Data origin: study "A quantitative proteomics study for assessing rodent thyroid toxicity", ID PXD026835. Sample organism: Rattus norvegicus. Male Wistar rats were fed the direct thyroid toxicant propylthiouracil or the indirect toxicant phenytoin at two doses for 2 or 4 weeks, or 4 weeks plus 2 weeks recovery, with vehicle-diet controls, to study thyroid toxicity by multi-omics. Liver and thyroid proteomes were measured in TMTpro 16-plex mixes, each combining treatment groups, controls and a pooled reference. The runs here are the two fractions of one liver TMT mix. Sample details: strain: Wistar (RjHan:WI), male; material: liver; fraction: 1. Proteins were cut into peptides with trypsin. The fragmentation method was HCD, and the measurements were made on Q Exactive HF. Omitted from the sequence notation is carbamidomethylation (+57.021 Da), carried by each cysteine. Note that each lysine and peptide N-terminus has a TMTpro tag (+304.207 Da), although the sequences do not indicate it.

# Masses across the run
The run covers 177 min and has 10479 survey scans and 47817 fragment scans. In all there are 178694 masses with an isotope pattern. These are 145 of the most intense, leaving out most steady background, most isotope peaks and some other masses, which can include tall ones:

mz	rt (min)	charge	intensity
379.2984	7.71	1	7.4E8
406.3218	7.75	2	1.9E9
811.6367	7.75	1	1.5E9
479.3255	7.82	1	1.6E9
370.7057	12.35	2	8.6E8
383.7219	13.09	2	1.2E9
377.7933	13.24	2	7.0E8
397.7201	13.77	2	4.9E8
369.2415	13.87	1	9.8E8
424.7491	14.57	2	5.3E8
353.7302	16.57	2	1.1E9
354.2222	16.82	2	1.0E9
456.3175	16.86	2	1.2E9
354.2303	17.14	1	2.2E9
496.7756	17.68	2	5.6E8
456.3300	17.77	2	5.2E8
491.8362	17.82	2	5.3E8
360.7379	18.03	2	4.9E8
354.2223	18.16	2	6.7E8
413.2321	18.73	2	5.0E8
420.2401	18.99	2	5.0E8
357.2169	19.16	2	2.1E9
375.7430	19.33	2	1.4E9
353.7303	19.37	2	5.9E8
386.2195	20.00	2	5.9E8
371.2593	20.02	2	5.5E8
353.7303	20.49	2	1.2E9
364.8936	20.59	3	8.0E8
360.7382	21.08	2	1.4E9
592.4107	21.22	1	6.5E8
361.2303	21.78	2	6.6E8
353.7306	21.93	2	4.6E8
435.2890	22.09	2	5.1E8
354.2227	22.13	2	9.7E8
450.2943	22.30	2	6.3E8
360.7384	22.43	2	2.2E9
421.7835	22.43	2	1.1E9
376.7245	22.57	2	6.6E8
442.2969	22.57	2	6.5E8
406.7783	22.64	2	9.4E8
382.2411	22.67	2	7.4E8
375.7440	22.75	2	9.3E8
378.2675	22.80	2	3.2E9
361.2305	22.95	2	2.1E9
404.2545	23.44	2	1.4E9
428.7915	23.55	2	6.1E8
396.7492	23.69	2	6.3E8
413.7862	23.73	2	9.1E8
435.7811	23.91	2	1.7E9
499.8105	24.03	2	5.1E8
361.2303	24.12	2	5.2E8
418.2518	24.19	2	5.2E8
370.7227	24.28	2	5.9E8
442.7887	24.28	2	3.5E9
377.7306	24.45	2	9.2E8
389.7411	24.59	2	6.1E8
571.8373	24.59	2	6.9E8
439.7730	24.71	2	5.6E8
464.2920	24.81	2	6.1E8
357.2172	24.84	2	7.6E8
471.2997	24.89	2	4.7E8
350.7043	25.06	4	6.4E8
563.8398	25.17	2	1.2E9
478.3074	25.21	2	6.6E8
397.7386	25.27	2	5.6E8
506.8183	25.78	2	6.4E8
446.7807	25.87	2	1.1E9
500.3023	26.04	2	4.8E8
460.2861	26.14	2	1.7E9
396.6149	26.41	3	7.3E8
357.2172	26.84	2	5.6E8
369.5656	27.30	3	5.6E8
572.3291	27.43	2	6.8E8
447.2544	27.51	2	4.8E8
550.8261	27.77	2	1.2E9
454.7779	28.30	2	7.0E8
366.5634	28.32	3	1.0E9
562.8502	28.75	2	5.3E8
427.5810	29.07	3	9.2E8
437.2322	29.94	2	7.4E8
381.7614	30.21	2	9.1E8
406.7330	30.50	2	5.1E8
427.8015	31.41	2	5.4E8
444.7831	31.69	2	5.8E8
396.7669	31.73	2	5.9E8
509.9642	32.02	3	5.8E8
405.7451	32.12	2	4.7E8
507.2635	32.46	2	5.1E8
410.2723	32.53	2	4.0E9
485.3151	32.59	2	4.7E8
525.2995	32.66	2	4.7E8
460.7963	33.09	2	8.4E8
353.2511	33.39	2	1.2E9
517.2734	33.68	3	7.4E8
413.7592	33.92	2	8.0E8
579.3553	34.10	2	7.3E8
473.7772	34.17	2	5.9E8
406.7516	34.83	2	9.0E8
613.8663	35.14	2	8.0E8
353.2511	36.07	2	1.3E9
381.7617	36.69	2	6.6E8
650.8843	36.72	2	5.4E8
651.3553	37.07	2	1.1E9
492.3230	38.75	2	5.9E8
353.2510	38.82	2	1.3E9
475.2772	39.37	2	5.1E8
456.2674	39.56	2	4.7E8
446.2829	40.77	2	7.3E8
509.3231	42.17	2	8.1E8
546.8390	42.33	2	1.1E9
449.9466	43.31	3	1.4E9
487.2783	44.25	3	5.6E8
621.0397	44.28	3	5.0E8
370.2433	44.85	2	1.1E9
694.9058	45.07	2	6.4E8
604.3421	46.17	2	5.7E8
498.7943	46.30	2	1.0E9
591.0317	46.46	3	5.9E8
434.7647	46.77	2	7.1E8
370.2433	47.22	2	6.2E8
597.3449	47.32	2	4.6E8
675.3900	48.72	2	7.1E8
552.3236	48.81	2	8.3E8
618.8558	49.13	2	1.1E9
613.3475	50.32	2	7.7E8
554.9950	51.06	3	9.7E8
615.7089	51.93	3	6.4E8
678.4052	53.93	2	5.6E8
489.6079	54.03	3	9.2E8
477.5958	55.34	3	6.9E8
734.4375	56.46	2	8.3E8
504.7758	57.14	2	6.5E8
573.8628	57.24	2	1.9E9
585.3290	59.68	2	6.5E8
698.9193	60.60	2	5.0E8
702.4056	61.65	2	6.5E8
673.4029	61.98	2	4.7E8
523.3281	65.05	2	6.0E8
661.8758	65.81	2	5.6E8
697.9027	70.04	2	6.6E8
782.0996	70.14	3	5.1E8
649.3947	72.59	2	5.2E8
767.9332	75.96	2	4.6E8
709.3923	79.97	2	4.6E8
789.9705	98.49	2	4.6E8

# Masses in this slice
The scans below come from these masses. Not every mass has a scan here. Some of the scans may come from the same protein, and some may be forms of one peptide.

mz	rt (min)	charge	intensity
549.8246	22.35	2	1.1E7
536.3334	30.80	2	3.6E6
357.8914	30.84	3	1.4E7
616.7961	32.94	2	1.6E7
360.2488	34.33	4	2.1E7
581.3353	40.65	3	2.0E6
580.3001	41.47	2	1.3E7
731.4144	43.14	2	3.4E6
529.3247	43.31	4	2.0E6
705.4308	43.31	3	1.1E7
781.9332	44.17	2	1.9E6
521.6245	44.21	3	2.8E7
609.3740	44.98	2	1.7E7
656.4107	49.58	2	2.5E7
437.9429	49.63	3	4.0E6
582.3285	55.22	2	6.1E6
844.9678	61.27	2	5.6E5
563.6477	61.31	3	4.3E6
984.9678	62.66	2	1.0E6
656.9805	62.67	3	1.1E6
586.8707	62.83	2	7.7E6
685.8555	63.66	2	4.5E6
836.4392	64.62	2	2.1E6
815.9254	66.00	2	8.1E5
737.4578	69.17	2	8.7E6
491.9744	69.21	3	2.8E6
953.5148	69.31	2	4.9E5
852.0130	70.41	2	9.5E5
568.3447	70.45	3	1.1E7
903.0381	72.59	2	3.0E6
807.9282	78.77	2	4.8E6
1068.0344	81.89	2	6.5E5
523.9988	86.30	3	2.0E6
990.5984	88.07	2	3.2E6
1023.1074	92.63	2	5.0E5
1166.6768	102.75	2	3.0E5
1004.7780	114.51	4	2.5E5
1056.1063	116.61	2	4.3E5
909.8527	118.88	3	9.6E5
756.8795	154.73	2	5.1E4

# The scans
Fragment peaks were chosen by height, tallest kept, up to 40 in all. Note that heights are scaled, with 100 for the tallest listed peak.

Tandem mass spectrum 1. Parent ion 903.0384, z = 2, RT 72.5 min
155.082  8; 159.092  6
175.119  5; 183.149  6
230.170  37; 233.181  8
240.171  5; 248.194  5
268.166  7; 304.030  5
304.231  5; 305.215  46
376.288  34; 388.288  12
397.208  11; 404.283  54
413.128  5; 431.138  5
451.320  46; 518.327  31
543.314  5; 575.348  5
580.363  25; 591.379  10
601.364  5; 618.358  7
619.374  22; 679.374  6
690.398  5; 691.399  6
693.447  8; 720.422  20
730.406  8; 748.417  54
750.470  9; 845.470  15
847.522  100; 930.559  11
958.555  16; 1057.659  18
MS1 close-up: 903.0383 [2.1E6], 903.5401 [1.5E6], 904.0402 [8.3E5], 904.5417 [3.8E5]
Annotated peaks: y1 +K (451.32), y2 +E (580.36), y3 +I (693.45), y4 +G (750.47), y5 +P (847.52), y7 +PL (1057.66), b1 +V (404.28), b2 +N (518.33), b3 +T (619.37), b4 +E (748.42), b5 +P (845.47), b6 +L (958.56), b3-H2O (601.36), b4-H2O (730.41), a1 (376.29), a3 (591.38), a4 (720.42), a6 (930.56), int PG (155.08), int LPG (268.17), int PGIE (397.21), cleaved tag (305.22)
Possible sequences:
#1 VNTEPLPGIEK	99%

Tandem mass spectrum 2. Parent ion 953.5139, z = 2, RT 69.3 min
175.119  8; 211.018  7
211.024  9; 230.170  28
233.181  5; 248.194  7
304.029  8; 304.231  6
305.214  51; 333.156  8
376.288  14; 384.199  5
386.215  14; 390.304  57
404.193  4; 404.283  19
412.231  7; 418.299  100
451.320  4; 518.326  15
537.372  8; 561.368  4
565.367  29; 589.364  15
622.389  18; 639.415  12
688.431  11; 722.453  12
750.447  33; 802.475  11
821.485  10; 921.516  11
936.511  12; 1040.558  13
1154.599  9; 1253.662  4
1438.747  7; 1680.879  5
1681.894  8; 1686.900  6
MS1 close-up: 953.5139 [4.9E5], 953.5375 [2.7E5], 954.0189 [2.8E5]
Annotated peaks: y1 +R (175.12), y7++ (404.19), b1 +V (404.28), b2 +N (518.33), b3 +A (589.36), b4 +V (688.43), b5 +N (802.48), y10-CH4SO (1040.56), y11-CH4SO (1154.60), y12-CH4SO (1253.66), y14-CH4SO (1438.75), a1 (376.29), a3 (561.37), precursor-CH4SO++ (921.52), cleaved tag (305.21)
Possible sequences:
#1 VNAVNPTVVM[+15.9949]TPMGR	50%
#2 VNAVNPTVVMTPM[+15.9949]GR	50%
The doubt is over which residue is modified.

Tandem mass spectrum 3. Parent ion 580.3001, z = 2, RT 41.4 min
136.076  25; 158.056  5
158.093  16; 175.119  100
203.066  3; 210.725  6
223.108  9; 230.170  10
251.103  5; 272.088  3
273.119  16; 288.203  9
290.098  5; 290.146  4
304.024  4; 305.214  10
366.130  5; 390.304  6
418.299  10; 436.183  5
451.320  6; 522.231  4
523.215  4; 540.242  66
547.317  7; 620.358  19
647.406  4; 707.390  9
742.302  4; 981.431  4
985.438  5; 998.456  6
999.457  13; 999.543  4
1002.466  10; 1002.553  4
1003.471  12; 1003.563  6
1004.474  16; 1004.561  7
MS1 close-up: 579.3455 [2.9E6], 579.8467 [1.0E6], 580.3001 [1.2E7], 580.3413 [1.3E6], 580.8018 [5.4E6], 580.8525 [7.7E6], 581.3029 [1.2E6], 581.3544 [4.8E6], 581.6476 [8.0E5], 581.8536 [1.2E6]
Annotated peaks: y1 +R (175.12), y2 +D (290.15), y4 +SY (540.24), y6 +SD (742.30), b1 +L (418.30), b3 +SD (620.36), b4 +S (707.39), y1-NH3 (158.09), y2-NH3 (273.12), y3-NH3 (436.18), y4-H2O (522.23), y4-NH3 (523.22), a1 (390.30), int SD (203.07), int SY-CO (223.11), int SY (251.10), int SDS-H2O (272.09), int SDS (290.10), int DSY (366.13), Y immonium (136.08), cleaved tag (305.21)
Possible sequences:
#1 LSDSYDR	98%

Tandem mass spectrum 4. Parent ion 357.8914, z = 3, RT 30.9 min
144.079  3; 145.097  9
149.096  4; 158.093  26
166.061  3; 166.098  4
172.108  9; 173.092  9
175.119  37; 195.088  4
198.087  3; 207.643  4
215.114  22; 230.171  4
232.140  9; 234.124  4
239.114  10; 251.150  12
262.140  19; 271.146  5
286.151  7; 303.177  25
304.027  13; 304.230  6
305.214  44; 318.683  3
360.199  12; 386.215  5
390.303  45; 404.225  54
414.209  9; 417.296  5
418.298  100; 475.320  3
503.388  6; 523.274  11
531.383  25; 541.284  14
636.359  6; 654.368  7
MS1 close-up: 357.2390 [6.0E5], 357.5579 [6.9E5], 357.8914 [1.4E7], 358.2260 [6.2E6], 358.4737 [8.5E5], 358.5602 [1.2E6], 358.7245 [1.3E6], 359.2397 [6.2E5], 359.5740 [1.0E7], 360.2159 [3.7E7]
Annotated peaks: y1 +R (175.12), y2 +G (232.14), y3 +A (303.18), y4 +T (404.23), y5 +H (541.28), y5++ (271.15), y6 +L (654.37), b1 +L (418.30), b2 +L (531.38), y1-NH3 (158.09), y2-NH3 (215.11), y3-NH3 (286.15), y4-H2O (386.22), y5-H2O (523.27), y5-H2O++ (262.14), y6-H2O (636.36), y6-H2O++ (318.68), a1 (390.30), a2 (503.39), int TA-CO (145.10), int TA (173.09), int HT (239.11), int LH (251.15), cleaved tag (305.21)
Possible sequences:
#1 LLHTAGR	98%

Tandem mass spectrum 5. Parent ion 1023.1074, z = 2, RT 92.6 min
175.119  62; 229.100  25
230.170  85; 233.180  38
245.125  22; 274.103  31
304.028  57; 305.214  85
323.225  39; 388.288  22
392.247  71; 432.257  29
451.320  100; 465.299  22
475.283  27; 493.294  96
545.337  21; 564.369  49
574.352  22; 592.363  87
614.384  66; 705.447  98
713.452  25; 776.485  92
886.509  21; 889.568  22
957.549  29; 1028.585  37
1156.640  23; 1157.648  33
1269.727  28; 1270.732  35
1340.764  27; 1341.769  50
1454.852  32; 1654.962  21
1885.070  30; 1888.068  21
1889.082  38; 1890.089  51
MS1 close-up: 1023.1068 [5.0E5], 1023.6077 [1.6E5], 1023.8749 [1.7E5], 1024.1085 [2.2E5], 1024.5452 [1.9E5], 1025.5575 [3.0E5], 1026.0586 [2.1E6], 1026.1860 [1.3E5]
Annotated peaks: y1 +R (175.12), y4 +AVS (432.26), y9 (886.51), y10 +A (957.55), y11 +A (1028.59), y12 +Q (1156.64), y13 +L (1269.73), y14 +A (1340.76), b1 +S (392.25), b2 +T (493.29), b3 +V (592.36), b4 +L (705.45), b5 +A (776.49), b6 +L (889.57), y2-NH3 (245.13), b2-H2O (475.28), b3-H2O (574.35), b11-NH3 (1270.73), a2 (465.30), a3 (564.37), cleaved tag (305.21), y12 isotope (1157.65)
Possible sequences:
#1 STVLALQAAGAQVVAVSR	99%

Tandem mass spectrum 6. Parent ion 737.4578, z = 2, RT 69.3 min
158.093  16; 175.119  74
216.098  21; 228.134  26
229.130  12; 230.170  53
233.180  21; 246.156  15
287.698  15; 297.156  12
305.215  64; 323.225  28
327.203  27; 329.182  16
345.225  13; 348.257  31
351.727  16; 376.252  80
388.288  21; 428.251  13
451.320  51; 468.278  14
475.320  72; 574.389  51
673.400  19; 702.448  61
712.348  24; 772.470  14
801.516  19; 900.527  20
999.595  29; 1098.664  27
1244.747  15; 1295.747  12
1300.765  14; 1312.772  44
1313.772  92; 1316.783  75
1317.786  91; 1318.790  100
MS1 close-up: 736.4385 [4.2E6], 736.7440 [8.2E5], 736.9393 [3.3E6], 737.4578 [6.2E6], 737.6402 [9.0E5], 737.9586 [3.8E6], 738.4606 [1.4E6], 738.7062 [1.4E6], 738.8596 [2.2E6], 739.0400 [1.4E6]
Annotated peaks: y1 +R (175.12), y2 +A (246.16), y3 +V (345.23), y6 +SQI (673.40), y7 +V (772.47), y8 +Q (900.53), y9 +V (999.60), y10 +V (1098.66), b1 +A (376.25), b2 +V (475.32), b3 +V (574.39), b4 +Q (702.45), b5 +V (801.52), y1-NH3 (158.09), y2-NH3 (229.13), a1 (348.26), int VVQ (327.20), int SQI (329.18), int VSQI (428.25), cleaved tag (305.22)
Possible sequences:
#1 AVVQVSQIVAR	99%

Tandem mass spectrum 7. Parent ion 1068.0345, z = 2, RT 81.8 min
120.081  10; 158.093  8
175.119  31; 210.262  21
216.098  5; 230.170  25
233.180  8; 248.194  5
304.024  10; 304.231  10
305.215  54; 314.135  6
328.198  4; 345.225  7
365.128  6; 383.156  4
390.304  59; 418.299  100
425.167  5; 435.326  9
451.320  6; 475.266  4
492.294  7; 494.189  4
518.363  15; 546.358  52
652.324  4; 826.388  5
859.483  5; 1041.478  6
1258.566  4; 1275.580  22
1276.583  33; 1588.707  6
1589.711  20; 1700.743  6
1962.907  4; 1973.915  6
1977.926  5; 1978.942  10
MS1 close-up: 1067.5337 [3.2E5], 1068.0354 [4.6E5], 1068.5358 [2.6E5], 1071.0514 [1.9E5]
Annotated peaks: y1 +R (175.12), y3 +GL (345.23), y4 +F (492.29), y5 +C (652.32), y7 +SS (826.39), y9 +SQ (1041.48), y11 +SF (1275.58), y14 +PTD (1588.71), b1 +L (418.30), b2 +Q (546.36), b5 +PTD (859.48), y1-NH3 (158.09), y3-NH3 (328.20), y4-NH3 (475.27), a1 (390.30), a2 (518.36), int SQ (216.10), int PTD (314.14), int CFG (365.13), F immonium (120.08), cleaved tag (305.22), y11 isotope (1276.58), y14 isotope (1589.71)
Possible sequences:
#1 LQPTDSFSQSSCFGLR at M+1	99%

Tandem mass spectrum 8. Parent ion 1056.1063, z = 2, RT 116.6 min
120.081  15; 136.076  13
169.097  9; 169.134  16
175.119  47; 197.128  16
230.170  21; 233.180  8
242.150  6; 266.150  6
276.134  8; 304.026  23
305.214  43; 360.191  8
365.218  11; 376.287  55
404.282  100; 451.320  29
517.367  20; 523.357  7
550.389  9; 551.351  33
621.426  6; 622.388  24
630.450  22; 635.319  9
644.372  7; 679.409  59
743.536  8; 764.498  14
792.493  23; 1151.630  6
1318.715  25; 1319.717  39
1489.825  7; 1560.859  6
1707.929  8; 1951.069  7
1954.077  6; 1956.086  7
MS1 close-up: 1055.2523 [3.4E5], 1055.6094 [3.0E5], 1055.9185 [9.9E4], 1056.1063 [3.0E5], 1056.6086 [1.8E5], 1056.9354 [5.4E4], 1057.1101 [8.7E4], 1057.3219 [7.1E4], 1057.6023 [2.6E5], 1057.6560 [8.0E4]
Annotated peaks: y1 +R (175.12), y6 (644.37), y12 (1318.72), b1 +V (404.28), b2 +F (551.35), b3 +A (622.39), b4 +G (679.41), b5 +I (792.49), a1 (376.29), a2 (523.36), a5 (764.50), int PA (169.10), int PV-CO (169.13), int PV (197.13), int AGI (242.15), int PAP (266.15), int FAG (276.13), int PVY (360.19), int PAPV (365.22), int PVYFGA (635.32), F immonium (120.08), Y immonium (136.08), cleaved tag (305.21), y12 isotope (1319.72)
Possible sequences:
#1 VFAGIPAPVYFGALIDR at M+1	90%

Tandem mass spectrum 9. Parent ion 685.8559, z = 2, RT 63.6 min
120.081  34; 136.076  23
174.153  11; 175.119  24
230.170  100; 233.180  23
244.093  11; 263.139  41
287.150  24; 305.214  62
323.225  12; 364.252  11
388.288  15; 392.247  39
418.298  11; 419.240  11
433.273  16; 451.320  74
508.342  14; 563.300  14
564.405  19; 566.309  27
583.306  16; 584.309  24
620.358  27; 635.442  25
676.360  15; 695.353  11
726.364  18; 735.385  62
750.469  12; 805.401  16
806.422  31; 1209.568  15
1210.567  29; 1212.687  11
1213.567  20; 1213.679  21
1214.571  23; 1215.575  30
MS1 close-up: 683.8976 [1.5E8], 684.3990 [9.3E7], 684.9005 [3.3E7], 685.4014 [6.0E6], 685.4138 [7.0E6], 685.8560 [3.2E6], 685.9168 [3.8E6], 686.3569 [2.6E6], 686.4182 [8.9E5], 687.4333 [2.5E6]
Annotated peaks: y2 +PF (263.14), y3 +R (419.24), y4 +F (566.31), y5 +E (695.35), b1 +Q (433.27), b3 +NE (676.36), b4 +E (805.40), F immonium (120.08), cleaved tag (305.21)
Possible sequences:
#1 QNEEFRPF	99%

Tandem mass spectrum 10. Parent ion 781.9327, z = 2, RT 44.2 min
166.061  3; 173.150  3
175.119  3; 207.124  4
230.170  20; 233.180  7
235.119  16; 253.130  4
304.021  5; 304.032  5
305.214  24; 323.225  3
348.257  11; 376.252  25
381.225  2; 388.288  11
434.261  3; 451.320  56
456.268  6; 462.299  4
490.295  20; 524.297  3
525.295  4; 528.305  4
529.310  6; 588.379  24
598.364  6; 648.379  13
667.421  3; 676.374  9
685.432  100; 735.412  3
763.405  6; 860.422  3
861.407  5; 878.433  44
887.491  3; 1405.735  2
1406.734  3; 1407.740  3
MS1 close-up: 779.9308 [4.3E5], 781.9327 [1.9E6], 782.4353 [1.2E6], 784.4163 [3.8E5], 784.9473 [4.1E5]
Annotated peaks: y1 +K (451.32), y2 +H (588.38), y3 +P (685.43), y5 +SD (887.49), b1 +A (376.25), b2 +N (490.30), b3 +W (676.37), b4 +S (763.41), b5 +D (878.43), y3-H2O (667.42), b5-H2O (860.42), b5-NH3 (861.41), a1 (348.26), a2 (462.30), a3 (648.38), a4 (735.41), int PH-CO (207.12), int PH (235.12), cleaved tag (305.21)
Possible sequences:
#1 ANWSDPHK	99%

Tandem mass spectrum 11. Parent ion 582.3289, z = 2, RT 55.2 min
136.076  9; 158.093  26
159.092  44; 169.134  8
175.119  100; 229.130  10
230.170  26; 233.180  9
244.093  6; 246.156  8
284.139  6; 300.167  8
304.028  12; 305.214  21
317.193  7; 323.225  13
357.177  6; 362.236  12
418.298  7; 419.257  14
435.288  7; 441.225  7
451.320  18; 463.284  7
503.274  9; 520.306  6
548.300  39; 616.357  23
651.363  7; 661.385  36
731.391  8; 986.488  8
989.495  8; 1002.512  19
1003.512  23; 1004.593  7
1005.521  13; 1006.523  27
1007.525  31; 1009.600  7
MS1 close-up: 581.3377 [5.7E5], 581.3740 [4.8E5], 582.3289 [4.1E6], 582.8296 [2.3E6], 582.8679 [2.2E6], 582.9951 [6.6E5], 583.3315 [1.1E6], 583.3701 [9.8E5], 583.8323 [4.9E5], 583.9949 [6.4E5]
Annotated peaks: y1 +R (175.12), y2 +A (246.16), y3 +A (317.19), y4 +W (503.27), y5 +L (616.36), b1 +N (419.26), b2 +E (548.30), b3 +L (661.39), y1-NH3 (158.09), y2-NH3 (229.13), y3-NH3 (300.17), a2 (520.31), W immonium (159.09), cleaved tag (305.21)
Possible sequences:
#1 NELWAAR	99%

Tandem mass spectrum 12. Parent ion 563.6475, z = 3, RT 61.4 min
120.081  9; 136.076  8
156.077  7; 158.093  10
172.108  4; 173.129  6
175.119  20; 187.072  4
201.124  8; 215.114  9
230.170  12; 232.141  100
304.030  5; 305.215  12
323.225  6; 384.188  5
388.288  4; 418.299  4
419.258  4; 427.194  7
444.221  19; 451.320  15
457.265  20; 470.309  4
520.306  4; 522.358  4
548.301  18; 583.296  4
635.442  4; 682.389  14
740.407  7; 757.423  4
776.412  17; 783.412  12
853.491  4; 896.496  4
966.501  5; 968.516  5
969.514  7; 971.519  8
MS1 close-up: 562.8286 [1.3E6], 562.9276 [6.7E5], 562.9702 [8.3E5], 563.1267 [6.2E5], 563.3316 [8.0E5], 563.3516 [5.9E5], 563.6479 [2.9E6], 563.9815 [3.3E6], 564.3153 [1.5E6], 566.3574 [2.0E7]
Annotated peaks: y1 +R (175.12), y2 +G (232.14), y4 +PD (444.22), y8++ (457.27), b2 +GG (419.26), b3 +E (548.30), b5 +LD (776.41), y1-NH3 (158.09), y2-NH3 (215.11), y4-NH3 (427.19), y5-NH3 (583.30), y7-NH3 (783.41), y8-NH3 (896.50), a3 (520.31), int IS-CO (173.13), int GE (187.07), int IS (201.12), int ISLR (470.31), cleaved tag (305.22)
Possible sequences:
#1 GGELDISLRPDGR	99%

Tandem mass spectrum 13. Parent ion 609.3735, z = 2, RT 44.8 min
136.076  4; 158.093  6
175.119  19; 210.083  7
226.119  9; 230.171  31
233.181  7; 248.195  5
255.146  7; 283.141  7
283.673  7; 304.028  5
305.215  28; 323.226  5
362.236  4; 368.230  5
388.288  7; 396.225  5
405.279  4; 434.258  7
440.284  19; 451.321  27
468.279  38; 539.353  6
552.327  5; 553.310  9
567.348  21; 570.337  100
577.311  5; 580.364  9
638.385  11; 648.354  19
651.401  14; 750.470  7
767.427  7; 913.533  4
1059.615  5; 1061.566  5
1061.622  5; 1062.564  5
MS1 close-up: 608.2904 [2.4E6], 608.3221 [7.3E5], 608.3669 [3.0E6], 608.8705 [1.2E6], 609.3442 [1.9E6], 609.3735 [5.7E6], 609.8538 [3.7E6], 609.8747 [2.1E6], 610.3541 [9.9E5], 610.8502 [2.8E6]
Annotated peaks: no assignments
Possible sequences: unassigned

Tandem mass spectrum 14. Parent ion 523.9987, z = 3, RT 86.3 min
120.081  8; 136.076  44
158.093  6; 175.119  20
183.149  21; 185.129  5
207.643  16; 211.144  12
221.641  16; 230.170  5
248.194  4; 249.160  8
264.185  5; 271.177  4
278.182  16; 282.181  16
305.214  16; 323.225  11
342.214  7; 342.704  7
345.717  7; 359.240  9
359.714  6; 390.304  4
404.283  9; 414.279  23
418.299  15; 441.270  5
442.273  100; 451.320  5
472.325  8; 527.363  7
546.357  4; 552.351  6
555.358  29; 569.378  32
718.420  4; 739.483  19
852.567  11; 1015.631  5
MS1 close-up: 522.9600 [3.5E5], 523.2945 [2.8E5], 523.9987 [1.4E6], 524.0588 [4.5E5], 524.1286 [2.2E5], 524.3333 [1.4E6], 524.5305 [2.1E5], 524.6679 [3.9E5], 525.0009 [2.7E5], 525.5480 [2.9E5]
Annotated peaks: y1 +R (175.12), y3 +AL (359.24), y4 +I (472.33), y5 +P (569.38), y7 +GL (739.48), y8 +L (852.57), y9 +Y (1015.63), b1 +H (442.27), b1++ (221.64), b2 +I (555.36), b2++ (278.18), b3 +Y (718.42), b3++ (359.71), y1-NH3 (158.09), y2-NH3 (271.18), y3-NH3 (342.21), y5-NH3 (552.35), a1 (414.28), a2 (527.36), int LP-CO (183.15), int IA (185.13), int LP (211.14), int PIA (282.18), Y immonium (136.08), cleaved tag (305.21)
Possible sequences:
#1 HIYLGLPIALR	99%

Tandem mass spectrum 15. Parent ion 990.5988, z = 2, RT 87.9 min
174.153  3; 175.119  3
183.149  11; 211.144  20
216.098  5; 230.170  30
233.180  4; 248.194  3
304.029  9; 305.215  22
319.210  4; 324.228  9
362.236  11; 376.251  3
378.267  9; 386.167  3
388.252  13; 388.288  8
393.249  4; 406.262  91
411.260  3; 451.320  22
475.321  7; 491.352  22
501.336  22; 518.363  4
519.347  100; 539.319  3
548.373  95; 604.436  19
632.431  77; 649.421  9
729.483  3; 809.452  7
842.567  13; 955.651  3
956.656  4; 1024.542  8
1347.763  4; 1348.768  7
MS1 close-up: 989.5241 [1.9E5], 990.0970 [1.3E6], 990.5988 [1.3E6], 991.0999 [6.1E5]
Annotated peaks: no assignments
Possible sequences: unknown

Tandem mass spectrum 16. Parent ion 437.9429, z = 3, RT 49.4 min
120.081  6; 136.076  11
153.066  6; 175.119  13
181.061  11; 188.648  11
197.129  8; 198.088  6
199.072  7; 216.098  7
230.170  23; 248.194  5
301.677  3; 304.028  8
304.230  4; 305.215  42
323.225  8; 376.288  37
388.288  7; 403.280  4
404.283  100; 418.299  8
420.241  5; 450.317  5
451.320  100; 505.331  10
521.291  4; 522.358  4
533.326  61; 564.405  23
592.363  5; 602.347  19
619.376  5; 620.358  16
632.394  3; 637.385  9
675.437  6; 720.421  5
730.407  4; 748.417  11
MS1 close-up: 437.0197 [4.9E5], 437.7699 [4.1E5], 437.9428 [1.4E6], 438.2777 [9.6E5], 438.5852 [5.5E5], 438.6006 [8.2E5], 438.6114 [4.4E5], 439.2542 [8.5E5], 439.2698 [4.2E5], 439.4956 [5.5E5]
Annotated peaks: y1 +K (451.32), y2 +L (564.41), b1 +V (404.28), b4 +ASG (619.38), b5 +E (748.42), y3-H2O (675.44), b5-H2O (730.41), a1 (376.29), a5 (720.42), int ASG-H2O (198.09), int ASG (216.10), cleaved tag (305.22)
Possible sequences:
#1 VASGELK	95%

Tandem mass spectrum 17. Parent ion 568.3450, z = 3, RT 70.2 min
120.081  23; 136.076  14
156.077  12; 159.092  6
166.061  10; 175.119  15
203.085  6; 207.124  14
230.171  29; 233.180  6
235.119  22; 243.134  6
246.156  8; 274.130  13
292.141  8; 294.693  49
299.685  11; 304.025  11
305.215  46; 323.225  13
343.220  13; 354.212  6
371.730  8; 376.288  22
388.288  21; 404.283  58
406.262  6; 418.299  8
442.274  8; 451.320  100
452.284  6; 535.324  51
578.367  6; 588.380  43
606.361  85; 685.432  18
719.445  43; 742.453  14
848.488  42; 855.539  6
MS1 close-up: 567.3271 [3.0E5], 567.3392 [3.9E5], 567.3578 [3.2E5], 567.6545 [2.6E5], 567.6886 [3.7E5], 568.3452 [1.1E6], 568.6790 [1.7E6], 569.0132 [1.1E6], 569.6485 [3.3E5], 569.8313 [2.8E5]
Annotated peaks: y1 +K (451.32), y2 +H (588.38), y2++ (294.69), y3 +P (685.43), y3++ (343.22), y4 +G (742.45), y4++ (371.73), y5 +L (855.54), b1 +V (404.28), b2 +M (535.32), b3 +A (606.36), b4 +L (719.45), b5 +E (848.49), a1 (376.29), a3 (578.37), int MA (203.09), int PH-CO (207.12), int PH (235.12), int LE (243.13), int GPH (292.14), cleaved tag (305.22)
Possible sequences:
#1 VMALELGPHK	99%

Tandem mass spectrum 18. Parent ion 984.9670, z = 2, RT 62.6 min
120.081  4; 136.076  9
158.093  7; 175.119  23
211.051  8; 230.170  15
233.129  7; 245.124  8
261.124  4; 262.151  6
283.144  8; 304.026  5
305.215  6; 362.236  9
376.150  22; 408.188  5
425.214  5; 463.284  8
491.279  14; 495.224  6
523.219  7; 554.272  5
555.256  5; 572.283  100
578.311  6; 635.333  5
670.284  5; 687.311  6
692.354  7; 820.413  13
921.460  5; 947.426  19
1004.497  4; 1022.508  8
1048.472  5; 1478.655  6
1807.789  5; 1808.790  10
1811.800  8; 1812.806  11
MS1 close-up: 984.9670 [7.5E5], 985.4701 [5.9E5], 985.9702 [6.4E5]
Annotated peaks: y1 +R (175.12), y2 +S (262.15), y3 +Y (425.21), y4 +F (572.28), y5 +D (687.31), y7 +PY (947.43), y8 +T (1048.47), y13 (1478.66), b1 +G (362.24), b2 +E (491.28), b3 +S (578.31), b4 +G (635.33), b5 +G (692.35), b6 +Q (820.41), b7 +T (921.46), b8 +T (1022.51), y1-NH3 (158.09), y2-NH3 (245.12), y3-NH3 (408.19), y4-H2O (554.27), y4-NH3 (555.26), y5-NH3 (670.28), b8-H2O (1004.50), a2 (463.28), int PY-CO (233.13), int PY (261.12), int PYD (376.15), int PYDF (523.22), F immonium (120.08), Y immonium (136.08), cleaved tag (305.22)
Possible sequences:
#1 GESGGQTTPYDFYSR	99%

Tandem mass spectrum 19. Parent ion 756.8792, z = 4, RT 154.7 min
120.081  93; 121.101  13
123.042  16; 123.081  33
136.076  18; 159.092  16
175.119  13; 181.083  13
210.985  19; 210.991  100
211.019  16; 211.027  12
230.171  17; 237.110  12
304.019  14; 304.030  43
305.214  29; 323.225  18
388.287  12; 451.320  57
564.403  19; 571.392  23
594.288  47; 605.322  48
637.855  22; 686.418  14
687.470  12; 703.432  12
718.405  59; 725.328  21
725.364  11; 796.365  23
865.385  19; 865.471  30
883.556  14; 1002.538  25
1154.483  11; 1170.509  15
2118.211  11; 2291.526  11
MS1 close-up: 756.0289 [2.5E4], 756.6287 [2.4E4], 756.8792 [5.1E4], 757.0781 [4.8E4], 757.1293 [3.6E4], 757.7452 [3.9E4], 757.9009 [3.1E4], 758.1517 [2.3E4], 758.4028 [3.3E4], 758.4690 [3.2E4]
Annotated peaks: no assignments
Possible sequences: unassigned

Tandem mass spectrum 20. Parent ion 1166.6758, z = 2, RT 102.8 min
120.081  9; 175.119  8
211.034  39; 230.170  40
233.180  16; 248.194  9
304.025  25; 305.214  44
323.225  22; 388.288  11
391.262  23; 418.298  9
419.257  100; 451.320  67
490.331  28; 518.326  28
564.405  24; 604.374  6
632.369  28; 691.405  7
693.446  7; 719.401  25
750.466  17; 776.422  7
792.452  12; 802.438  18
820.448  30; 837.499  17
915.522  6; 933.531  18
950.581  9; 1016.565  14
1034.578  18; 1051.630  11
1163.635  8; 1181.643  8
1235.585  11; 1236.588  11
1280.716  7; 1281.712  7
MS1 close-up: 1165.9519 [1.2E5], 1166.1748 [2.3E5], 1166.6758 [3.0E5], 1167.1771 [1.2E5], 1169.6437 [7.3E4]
Annotated peaks: y1 +K (451.32), y2 +L (564.41), y3 +E (693.45), y4 +G (750.47), y5 +S (837.50), y6 +L (950.58), y7 +T (1051.63), b1 +N (419.26), b2 +V (518.33), b3 +N (632.37), b4 +S (719.40), b5 +T (820.45), b6 +L (933.53), b7 +T (1034.58), b8 +F (1181.64), b9 +V (1280.72), y10-NH3++ (691.41), b5-H2O (802.44), b6-H2O (915.52), b7-H2O (1016.57), b8-H2O (1163.64), a1 (391.26), a2 (490.33), a3 (604.37), a5 (792.45), F immonium (120.08), cleaved tag (305.21), b9 isotope (1281.71)
Possible sequences:
#1 NVNSTLTFVTLSGELK at M+1	99%

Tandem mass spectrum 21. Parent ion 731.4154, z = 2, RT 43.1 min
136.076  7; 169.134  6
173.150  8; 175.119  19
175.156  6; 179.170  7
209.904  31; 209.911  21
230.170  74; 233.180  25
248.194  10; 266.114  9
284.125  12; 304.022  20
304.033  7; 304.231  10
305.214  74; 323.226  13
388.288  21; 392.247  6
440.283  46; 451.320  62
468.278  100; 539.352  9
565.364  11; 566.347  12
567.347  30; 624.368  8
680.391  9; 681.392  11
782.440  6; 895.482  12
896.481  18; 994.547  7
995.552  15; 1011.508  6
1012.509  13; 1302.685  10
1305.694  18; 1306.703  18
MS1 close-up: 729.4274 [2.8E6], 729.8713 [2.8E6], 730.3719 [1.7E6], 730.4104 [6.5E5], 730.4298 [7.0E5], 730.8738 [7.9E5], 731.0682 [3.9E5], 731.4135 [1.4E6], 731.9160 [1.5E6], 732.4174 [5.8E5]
Annotated peaks: y1 +K (451.32), y2 +D (566.35), y3 +N (680.39), y6 +GGT (895.48), y7 +V (994.55), b1 +Y (468.28), b2 +V (567.35), b3 +G (624.37), b4 +G (681.39), b5 +T (782.44), b6 +N (896.48), b7 +D (1011.51), a1 (440.28), a2 (539.35), Y immonium (136.08), cleaved tag (305.21)
Possible sequences:
#1 YVGGTNDK	99%

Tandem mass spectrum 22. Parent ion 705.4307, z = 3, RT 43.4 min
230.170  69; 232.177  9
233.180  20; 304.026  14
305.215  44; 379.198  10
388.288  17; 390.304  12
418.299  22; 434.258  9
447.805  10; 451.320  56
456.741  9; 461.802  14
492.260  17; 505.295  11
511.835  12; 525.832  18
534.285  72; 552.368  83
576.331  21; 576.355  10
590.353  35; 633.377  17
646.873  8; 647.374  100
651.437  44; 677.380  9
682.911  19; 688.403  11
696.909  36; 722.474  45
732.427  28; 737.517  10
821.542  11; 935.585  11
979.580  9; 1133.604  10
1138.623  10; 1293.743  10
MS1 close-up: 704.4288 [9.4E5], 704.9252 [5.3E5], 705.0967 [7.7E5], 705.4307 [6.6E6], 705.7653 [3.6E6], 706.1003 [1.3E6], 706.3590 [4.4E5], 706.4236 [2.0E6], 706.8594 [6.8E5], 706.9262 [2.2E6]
Annotated peaks: y1 +K (451.32), y2 +T (552.37), y3 +V (651.44), y4 +A (722.47), y5 +V (821.54), y6 +N (935.59), b1 +K (737.52), b3++ +GQ (461.80), b4++ +Q (525.83), b5++ +E (590.35), b6 +N (1293.74), b6++ (647.37), b7++ +V (696.91), b8++ +A (732.43), cleaved tag (305.22)
Possible sequences:
#1 KGQQENVAVTK	99%

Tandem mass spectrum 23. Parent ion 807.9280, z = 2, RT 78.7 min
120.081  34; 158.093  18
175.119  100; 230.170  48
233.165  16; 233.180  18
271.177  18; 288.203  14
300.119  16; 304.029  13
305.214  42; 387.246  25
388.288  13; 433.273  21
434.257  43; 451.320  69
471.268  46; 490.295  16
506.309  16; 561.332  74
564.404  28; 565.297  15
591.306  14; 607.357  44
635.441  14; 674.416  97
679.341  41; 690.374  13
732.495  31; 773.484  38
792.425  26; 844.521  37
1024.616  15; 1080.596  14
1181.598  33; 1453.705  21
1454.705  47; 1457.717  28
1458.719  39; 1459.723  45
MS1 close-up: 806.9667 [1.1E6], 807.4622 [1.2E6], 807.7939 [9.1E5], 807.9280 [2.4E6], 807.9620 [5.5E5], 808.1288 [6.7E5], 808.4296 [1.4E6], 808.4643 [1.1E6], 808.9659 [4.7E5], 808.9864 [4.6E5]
Annotated peaks: y1 +R (175.12), y2 +I (288.20), y4 +AF (506.31), y5 +T (607.36), y10 (1181.60), y10++ (591.31), b1 +E (434.26), b2 +M (565.30), b3 +N (679.34), b4 +L (792.43), y1-NH3 (158.09), y2-NH3 (271.18), F immonium (120.08), cleaved tag (305.21)
Possible sequences:
#1 EMNLSETAFIR	99%

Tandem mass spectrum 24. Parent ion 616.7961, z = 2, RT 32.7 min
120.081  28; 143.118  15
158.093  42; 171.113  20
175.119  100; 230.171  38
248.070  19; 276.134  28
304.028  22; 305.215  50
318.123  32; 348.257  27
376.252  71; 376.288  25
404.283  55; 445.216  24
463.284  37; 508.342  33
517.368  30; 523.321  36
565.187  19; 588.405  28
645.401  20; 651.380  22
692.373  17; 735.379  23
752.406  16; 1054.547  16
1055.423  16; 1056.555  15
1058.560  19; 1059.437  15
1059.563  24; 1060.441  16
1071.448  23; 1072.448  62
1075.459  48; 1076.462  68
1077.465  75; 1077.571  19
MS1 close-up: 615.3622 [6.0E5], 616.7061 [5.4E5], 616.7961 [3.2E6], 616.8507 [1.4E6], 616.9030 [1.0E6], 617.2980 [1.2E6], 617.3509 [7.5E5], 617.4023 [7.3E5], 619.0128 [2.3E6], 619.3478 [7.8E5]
Annotated peaks: y1 +R (175.12), b1 +A (376.25), b2 +F (523.32), b3 +Q (651.38), y1-NH3 (158.09), y2-NH3 (318.12), y4-NH3 (565.19), a1 (348.26), F immonium (120.08), cleaved tag (305.22)
Possible sequences:
#1 AFQCSCR	95%

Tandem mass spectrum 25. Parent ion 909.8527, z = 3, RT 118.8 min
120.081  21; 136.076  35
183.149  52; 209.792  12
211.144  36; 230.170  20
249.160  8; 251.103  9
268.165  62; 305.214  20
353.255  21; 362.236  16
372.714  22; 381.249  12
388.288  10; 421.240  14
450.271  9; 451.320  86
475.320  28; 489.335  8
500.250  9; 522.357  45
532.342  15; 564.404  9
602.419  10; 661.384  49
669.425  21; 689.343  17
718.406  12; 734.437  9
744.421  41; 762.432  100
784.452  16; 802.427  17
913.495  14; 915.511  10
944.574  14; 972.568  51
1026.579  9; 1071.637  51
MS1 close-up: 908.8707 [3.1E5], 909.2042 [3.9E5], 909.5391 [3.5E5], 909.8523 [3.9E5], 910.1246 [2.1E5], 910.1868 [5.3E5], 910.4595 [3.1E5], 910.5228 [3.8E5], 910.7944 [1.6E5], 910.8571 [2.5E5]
Annotated peaks: y1 +K (451.32), y2 +A (522.36), y3 +F (669.43), y4 +D (784.45), y5 +E (913.50), y6 +I (1026.58), b1 +G (362.24), b2 +I (475.32), b3 +G (532.34), b4 +E (661.38), b5 +T (762.43), b7 +PI (972.57), b8 +V (1071.64), b5-H2O (744.42), a5 (734.44), a7 (944.57), int PI-CO (183.15), int PI (211.14), int SY (251.10), int PLG (268.17), int PLGI (381.25), F immonium (120.08), Y immonium (136.08), cleaved tag (305.21)
Possible sequences:
#1 GIGETPIVPLGISYIEDFAK	99%

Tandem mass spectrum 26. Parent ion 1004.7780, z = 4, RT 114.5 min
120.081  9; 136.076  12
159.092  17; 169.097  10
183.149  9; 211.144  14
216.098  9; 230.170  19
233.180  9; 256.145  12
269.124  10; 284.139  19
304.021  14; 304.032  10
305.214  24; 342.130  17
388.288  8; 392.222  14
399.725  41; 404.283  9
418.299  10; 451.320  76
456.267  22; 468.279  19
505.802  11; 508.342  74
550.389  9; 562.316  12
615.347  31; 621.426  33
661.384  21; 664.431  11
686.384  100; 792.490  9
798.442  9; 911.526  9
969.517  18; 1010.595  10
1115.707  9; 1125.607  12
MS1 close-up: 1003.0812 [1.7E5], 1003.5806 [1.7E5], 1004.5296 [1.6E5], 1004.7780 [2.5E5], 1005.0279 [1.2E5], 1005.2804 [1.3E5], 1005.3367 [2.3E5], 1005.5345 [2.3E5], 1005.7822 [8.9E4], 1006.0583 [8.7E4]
Annotated peaks: y1 +K (451.32), y2 +G (508.34), y3 +L (621.43), b1 +Y (468.28), b2 +F (615.35), b3 +A (686.38), b5 +PW (969.52), b7 +VG (1125.61), int AP (169.10), int SQ (216.10), int PW-CO (256.15), int PW (284.14), int PED (342.13), F immonium (120.08), Y immonium (136.08), W immonium (159.09), cleaved tag (305.21)
Possible sequences:
#1 YFAPWVGVPEDPVTGSAHTVLSSYWSQQLGK at M+1	90%

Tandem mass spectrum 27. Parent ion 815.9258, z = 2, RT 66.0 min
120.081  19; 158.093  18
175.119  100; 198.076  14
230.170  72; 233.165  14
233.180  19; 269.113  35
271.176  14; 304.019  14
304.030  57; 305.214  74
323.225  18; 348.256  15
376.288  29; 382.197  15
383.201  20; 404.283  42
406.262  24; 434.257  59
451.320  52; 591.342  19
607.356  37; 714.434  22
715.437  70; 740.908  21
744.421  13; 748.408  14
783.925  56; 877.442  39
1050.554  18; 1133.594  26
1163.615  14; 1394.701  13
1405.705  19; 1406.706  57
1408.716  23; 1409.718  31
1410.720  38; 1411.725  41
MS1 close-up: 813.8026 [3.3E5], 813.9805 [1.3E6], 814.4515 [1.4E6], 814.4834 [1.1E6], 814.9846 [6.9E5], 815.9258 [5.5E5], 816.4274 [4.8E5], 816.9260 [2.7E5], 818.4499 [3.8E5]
Compared with scan 23, this peptide measures about 16.00 Da heavier. Shared peaks include scan 23's b1, y1 and y5.
Annotated peaks: y1 +R (175.12), y5 (607.36), y9 (1050.55), b1 +E (434.26), y1-NH3 (158.09), y2-NH3 (271.18), y10-CH4SO (1133.59), b4-CH4SO (744.42), b5-H2O (877.44), a1 (406.26), precursor-CH4SO++ (783.93), F immonium (120.08), cleaved tag (305.21)
Possible sequences:
#1 EM[+15.9949]NLSETAFIR	90%

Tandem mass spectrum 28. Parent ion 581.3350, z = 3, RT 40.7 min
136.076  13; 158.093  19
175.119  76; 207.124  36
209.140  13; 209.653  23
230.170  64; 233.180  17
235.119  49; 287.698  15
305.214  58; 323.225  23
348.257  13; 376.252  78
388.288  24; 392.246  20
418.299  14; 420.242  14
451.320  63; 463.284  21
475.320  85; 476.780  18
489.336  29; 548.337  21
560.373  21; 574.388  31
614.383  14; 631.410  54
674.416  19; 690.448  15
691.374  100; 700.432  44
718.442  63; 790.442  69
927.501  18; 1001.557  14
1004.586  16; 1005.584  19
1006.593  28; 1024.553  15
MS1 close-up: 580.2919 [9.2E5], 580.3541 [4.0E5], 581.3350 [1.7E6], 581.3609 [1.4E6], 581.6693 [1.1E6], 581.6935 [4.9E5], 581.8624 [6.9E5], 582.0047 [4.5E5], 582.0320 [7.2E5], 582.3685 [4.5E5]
Annotated peaks: y1 +R (175.12), y7 (691.37), y8 +V (790.44), y9 +H (927.50), y10 +P (1024.55), b1 +A (376.25), b2 +V (475.32), b3 +V (574.39), b4 +G (631.41), b5 +S (718.44), b7++ +PH (476.78), y1-NH3 (158.09), b5-H2O (700.43), a1 (348.26), a5 (690.45), int PH-CO (207.12), int PH (235.12), cleaved tag (305.21)
Possible sequences:
#1 AVVGSPHVSTASAVR	99%

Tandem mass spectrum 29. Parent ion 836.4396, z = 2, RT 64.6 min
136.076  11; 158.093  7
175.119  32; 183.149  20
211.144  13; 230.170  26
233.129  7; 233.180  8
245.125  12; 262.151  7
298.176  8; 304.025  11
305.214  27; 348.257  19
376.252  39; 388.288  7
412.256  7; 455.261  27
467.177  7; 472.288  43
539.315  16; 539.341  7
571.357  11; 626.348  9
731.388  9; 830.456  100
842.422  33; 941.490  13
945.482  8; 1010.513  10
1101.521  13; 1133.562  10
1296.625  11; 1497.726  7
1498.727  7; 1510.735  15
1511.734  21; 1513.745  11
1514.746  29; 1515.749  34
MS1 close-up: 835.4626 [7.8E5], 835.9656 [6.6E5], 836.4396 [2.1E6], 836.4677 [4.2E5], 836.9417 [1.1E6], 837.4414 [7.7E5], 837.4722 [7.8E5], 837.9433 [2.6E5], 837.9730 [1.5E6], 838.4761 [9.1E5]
Annotated peaks: y1 +R (175.12), y2 +S (262.15), y4 +PI (472.29), y5 +V (571.36), y6 +C (731.39), y7 +V (830.46), y8 +D (945.48), y10 +ST (1133.56), y11 +Y (1296.63), b1 +A (376.25), b2 +Y (539.32), b3 +S (626.35), b5 +TD (842.42), b6 +V (941.49), b7 +C (1101.52), y1-NH3 (158.09), y2-NH3 (245.13), y4-NH3 (455.26), a1 (348.26), int PI-CO (183.15), int PI (211.14), int PIS (298.18), int YSTD (467.18), Y immonium (136.08), cleaved tag (305.21)
Possible sequences:
#1 AYSTDVCVPISR	99%

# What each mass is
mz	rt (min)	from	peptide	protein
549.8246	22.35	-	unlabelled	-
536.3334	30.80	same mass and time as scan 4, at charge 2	LLHTAGR	Ldhd
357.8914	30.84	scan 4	LLHTAGR	Ldhd
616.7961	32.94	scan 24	AFQCSCR	Pbld
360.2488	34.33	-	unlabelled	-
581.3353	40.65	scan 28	AVVGSPHVSTASAVR	Ldhd
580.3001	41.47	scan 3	LSDSYDR	Pbld
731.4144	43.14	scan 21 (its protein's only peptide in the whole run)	YVGGTNDK	Hebp1 (rests on one peptide)
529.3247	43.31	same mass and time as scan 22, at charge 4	KGQQENVAVTK	Slco1a1
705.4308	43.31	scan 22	KGQQENVAVTK	Slco1a1
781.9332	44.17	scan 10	ANWSDPHK	Dcxr
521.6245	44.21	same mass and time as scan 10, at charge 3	ANWSDPHK	Dcxr
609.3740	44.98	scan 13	unlabelled	-
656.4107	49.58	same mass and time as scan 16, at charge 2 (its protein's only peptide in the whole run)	VASGELK	Hdac9 (rests on one peptide)
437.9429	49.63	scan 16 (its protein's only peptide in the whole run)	VASGELK	Hdac9 (rests on one peptide)
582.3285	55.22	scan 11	NELWAAR	Ldhd
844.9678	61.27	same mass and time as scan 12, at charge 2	GGELDISLRPDGR	Pbld
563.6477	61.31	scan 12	GGELDISLRPDGR	Pbld
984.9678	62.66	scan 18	GESGGQTTPYDFYSR	Pbld
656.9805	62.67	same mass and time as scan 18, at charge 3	GESGGQTTPYDFYSR	Pbld
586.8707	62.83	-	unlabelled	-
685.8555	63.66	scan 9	QNEEFRPF	Rer1
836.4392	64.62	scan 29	AYSTDVCVPISR	Ldhd
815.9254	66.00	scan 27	EM[+15.9949]NLSETAFIR	Pbld
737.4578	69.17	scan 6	AVVQVSQIVAR	Dcxr
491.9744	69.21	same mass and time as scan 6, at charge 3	AVVQVSQIVAR	Dcxr
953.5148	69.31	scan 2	VNAVNPTVVM[+15.9949]TPMGR (site uncertain)	Dcxr
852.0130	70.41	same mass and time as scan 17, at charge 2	VMALELGPHK	Dcxr
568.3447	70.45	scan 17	VMALELGPHK	Dcxr
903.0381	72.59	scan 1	VNTEPLPGIEK	Pbld
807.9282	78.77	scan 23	EMNLSETAFIR	Pbld
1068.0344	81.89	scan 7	LQPTDSFSQSSCFGLR at M+1	Pbld
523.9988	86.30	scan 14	HIYLGLPIALR	Slco1a1
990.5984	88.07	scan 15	unlabelled	-
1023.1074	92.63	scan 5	STVLALQAAGAQVVAVSR	Dcxr
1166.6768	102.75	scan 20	NVNSTLTFVTLSGELK at M+1	Pbld
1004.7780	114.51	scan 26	YFAPWVGVPEDPVTGSAHTVLSSYWSQQLGK at M+1	Pbld
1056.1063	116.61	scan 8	VFAGIPAPVYFGALIDR at M+1	Slco1a1
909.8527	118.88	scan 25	GIGETPIVPLGISYIEDFAK	Slco1a1
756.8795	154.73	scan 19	unlabelled	-

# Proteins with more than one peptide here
- Scans 1, 3, 7, 12, 18, 20, 23, 24, 26 and 27: 9 peptides of Phenazine biosynthesis-like domain-containing protein (Pbld, Q68G31). These scans cover residues 41-51, 53-68, 96-111, 165-171, 179-189, 202-247 and 252-271 of its 288 residues.
- Scans 2, 5, 6, 10 and 17: 5 peptides of L-xylulose reductase (Dcxr, Q920P0). These scans cover residues 22-39, 110-120, 162-171 and 174-196 of its 244 residues.
- Scans 4, 11, 28 and 29: 4 peptides of D-lactate dehydrogenase (cytochrome) (Ldhd, A0ABK0LS46). These scans cover residues 53-67, 215-221, 357-363 and 379-390 of its 500 residues.
- Scans 8, 14, 22 and 25: 4 peptides of Solute carrier organic anion transporter family member 1A1 (Slco1a1, P46720). These scans cover residues 169-188, 273-283, 557-573 and 599-609 of its 670 residues.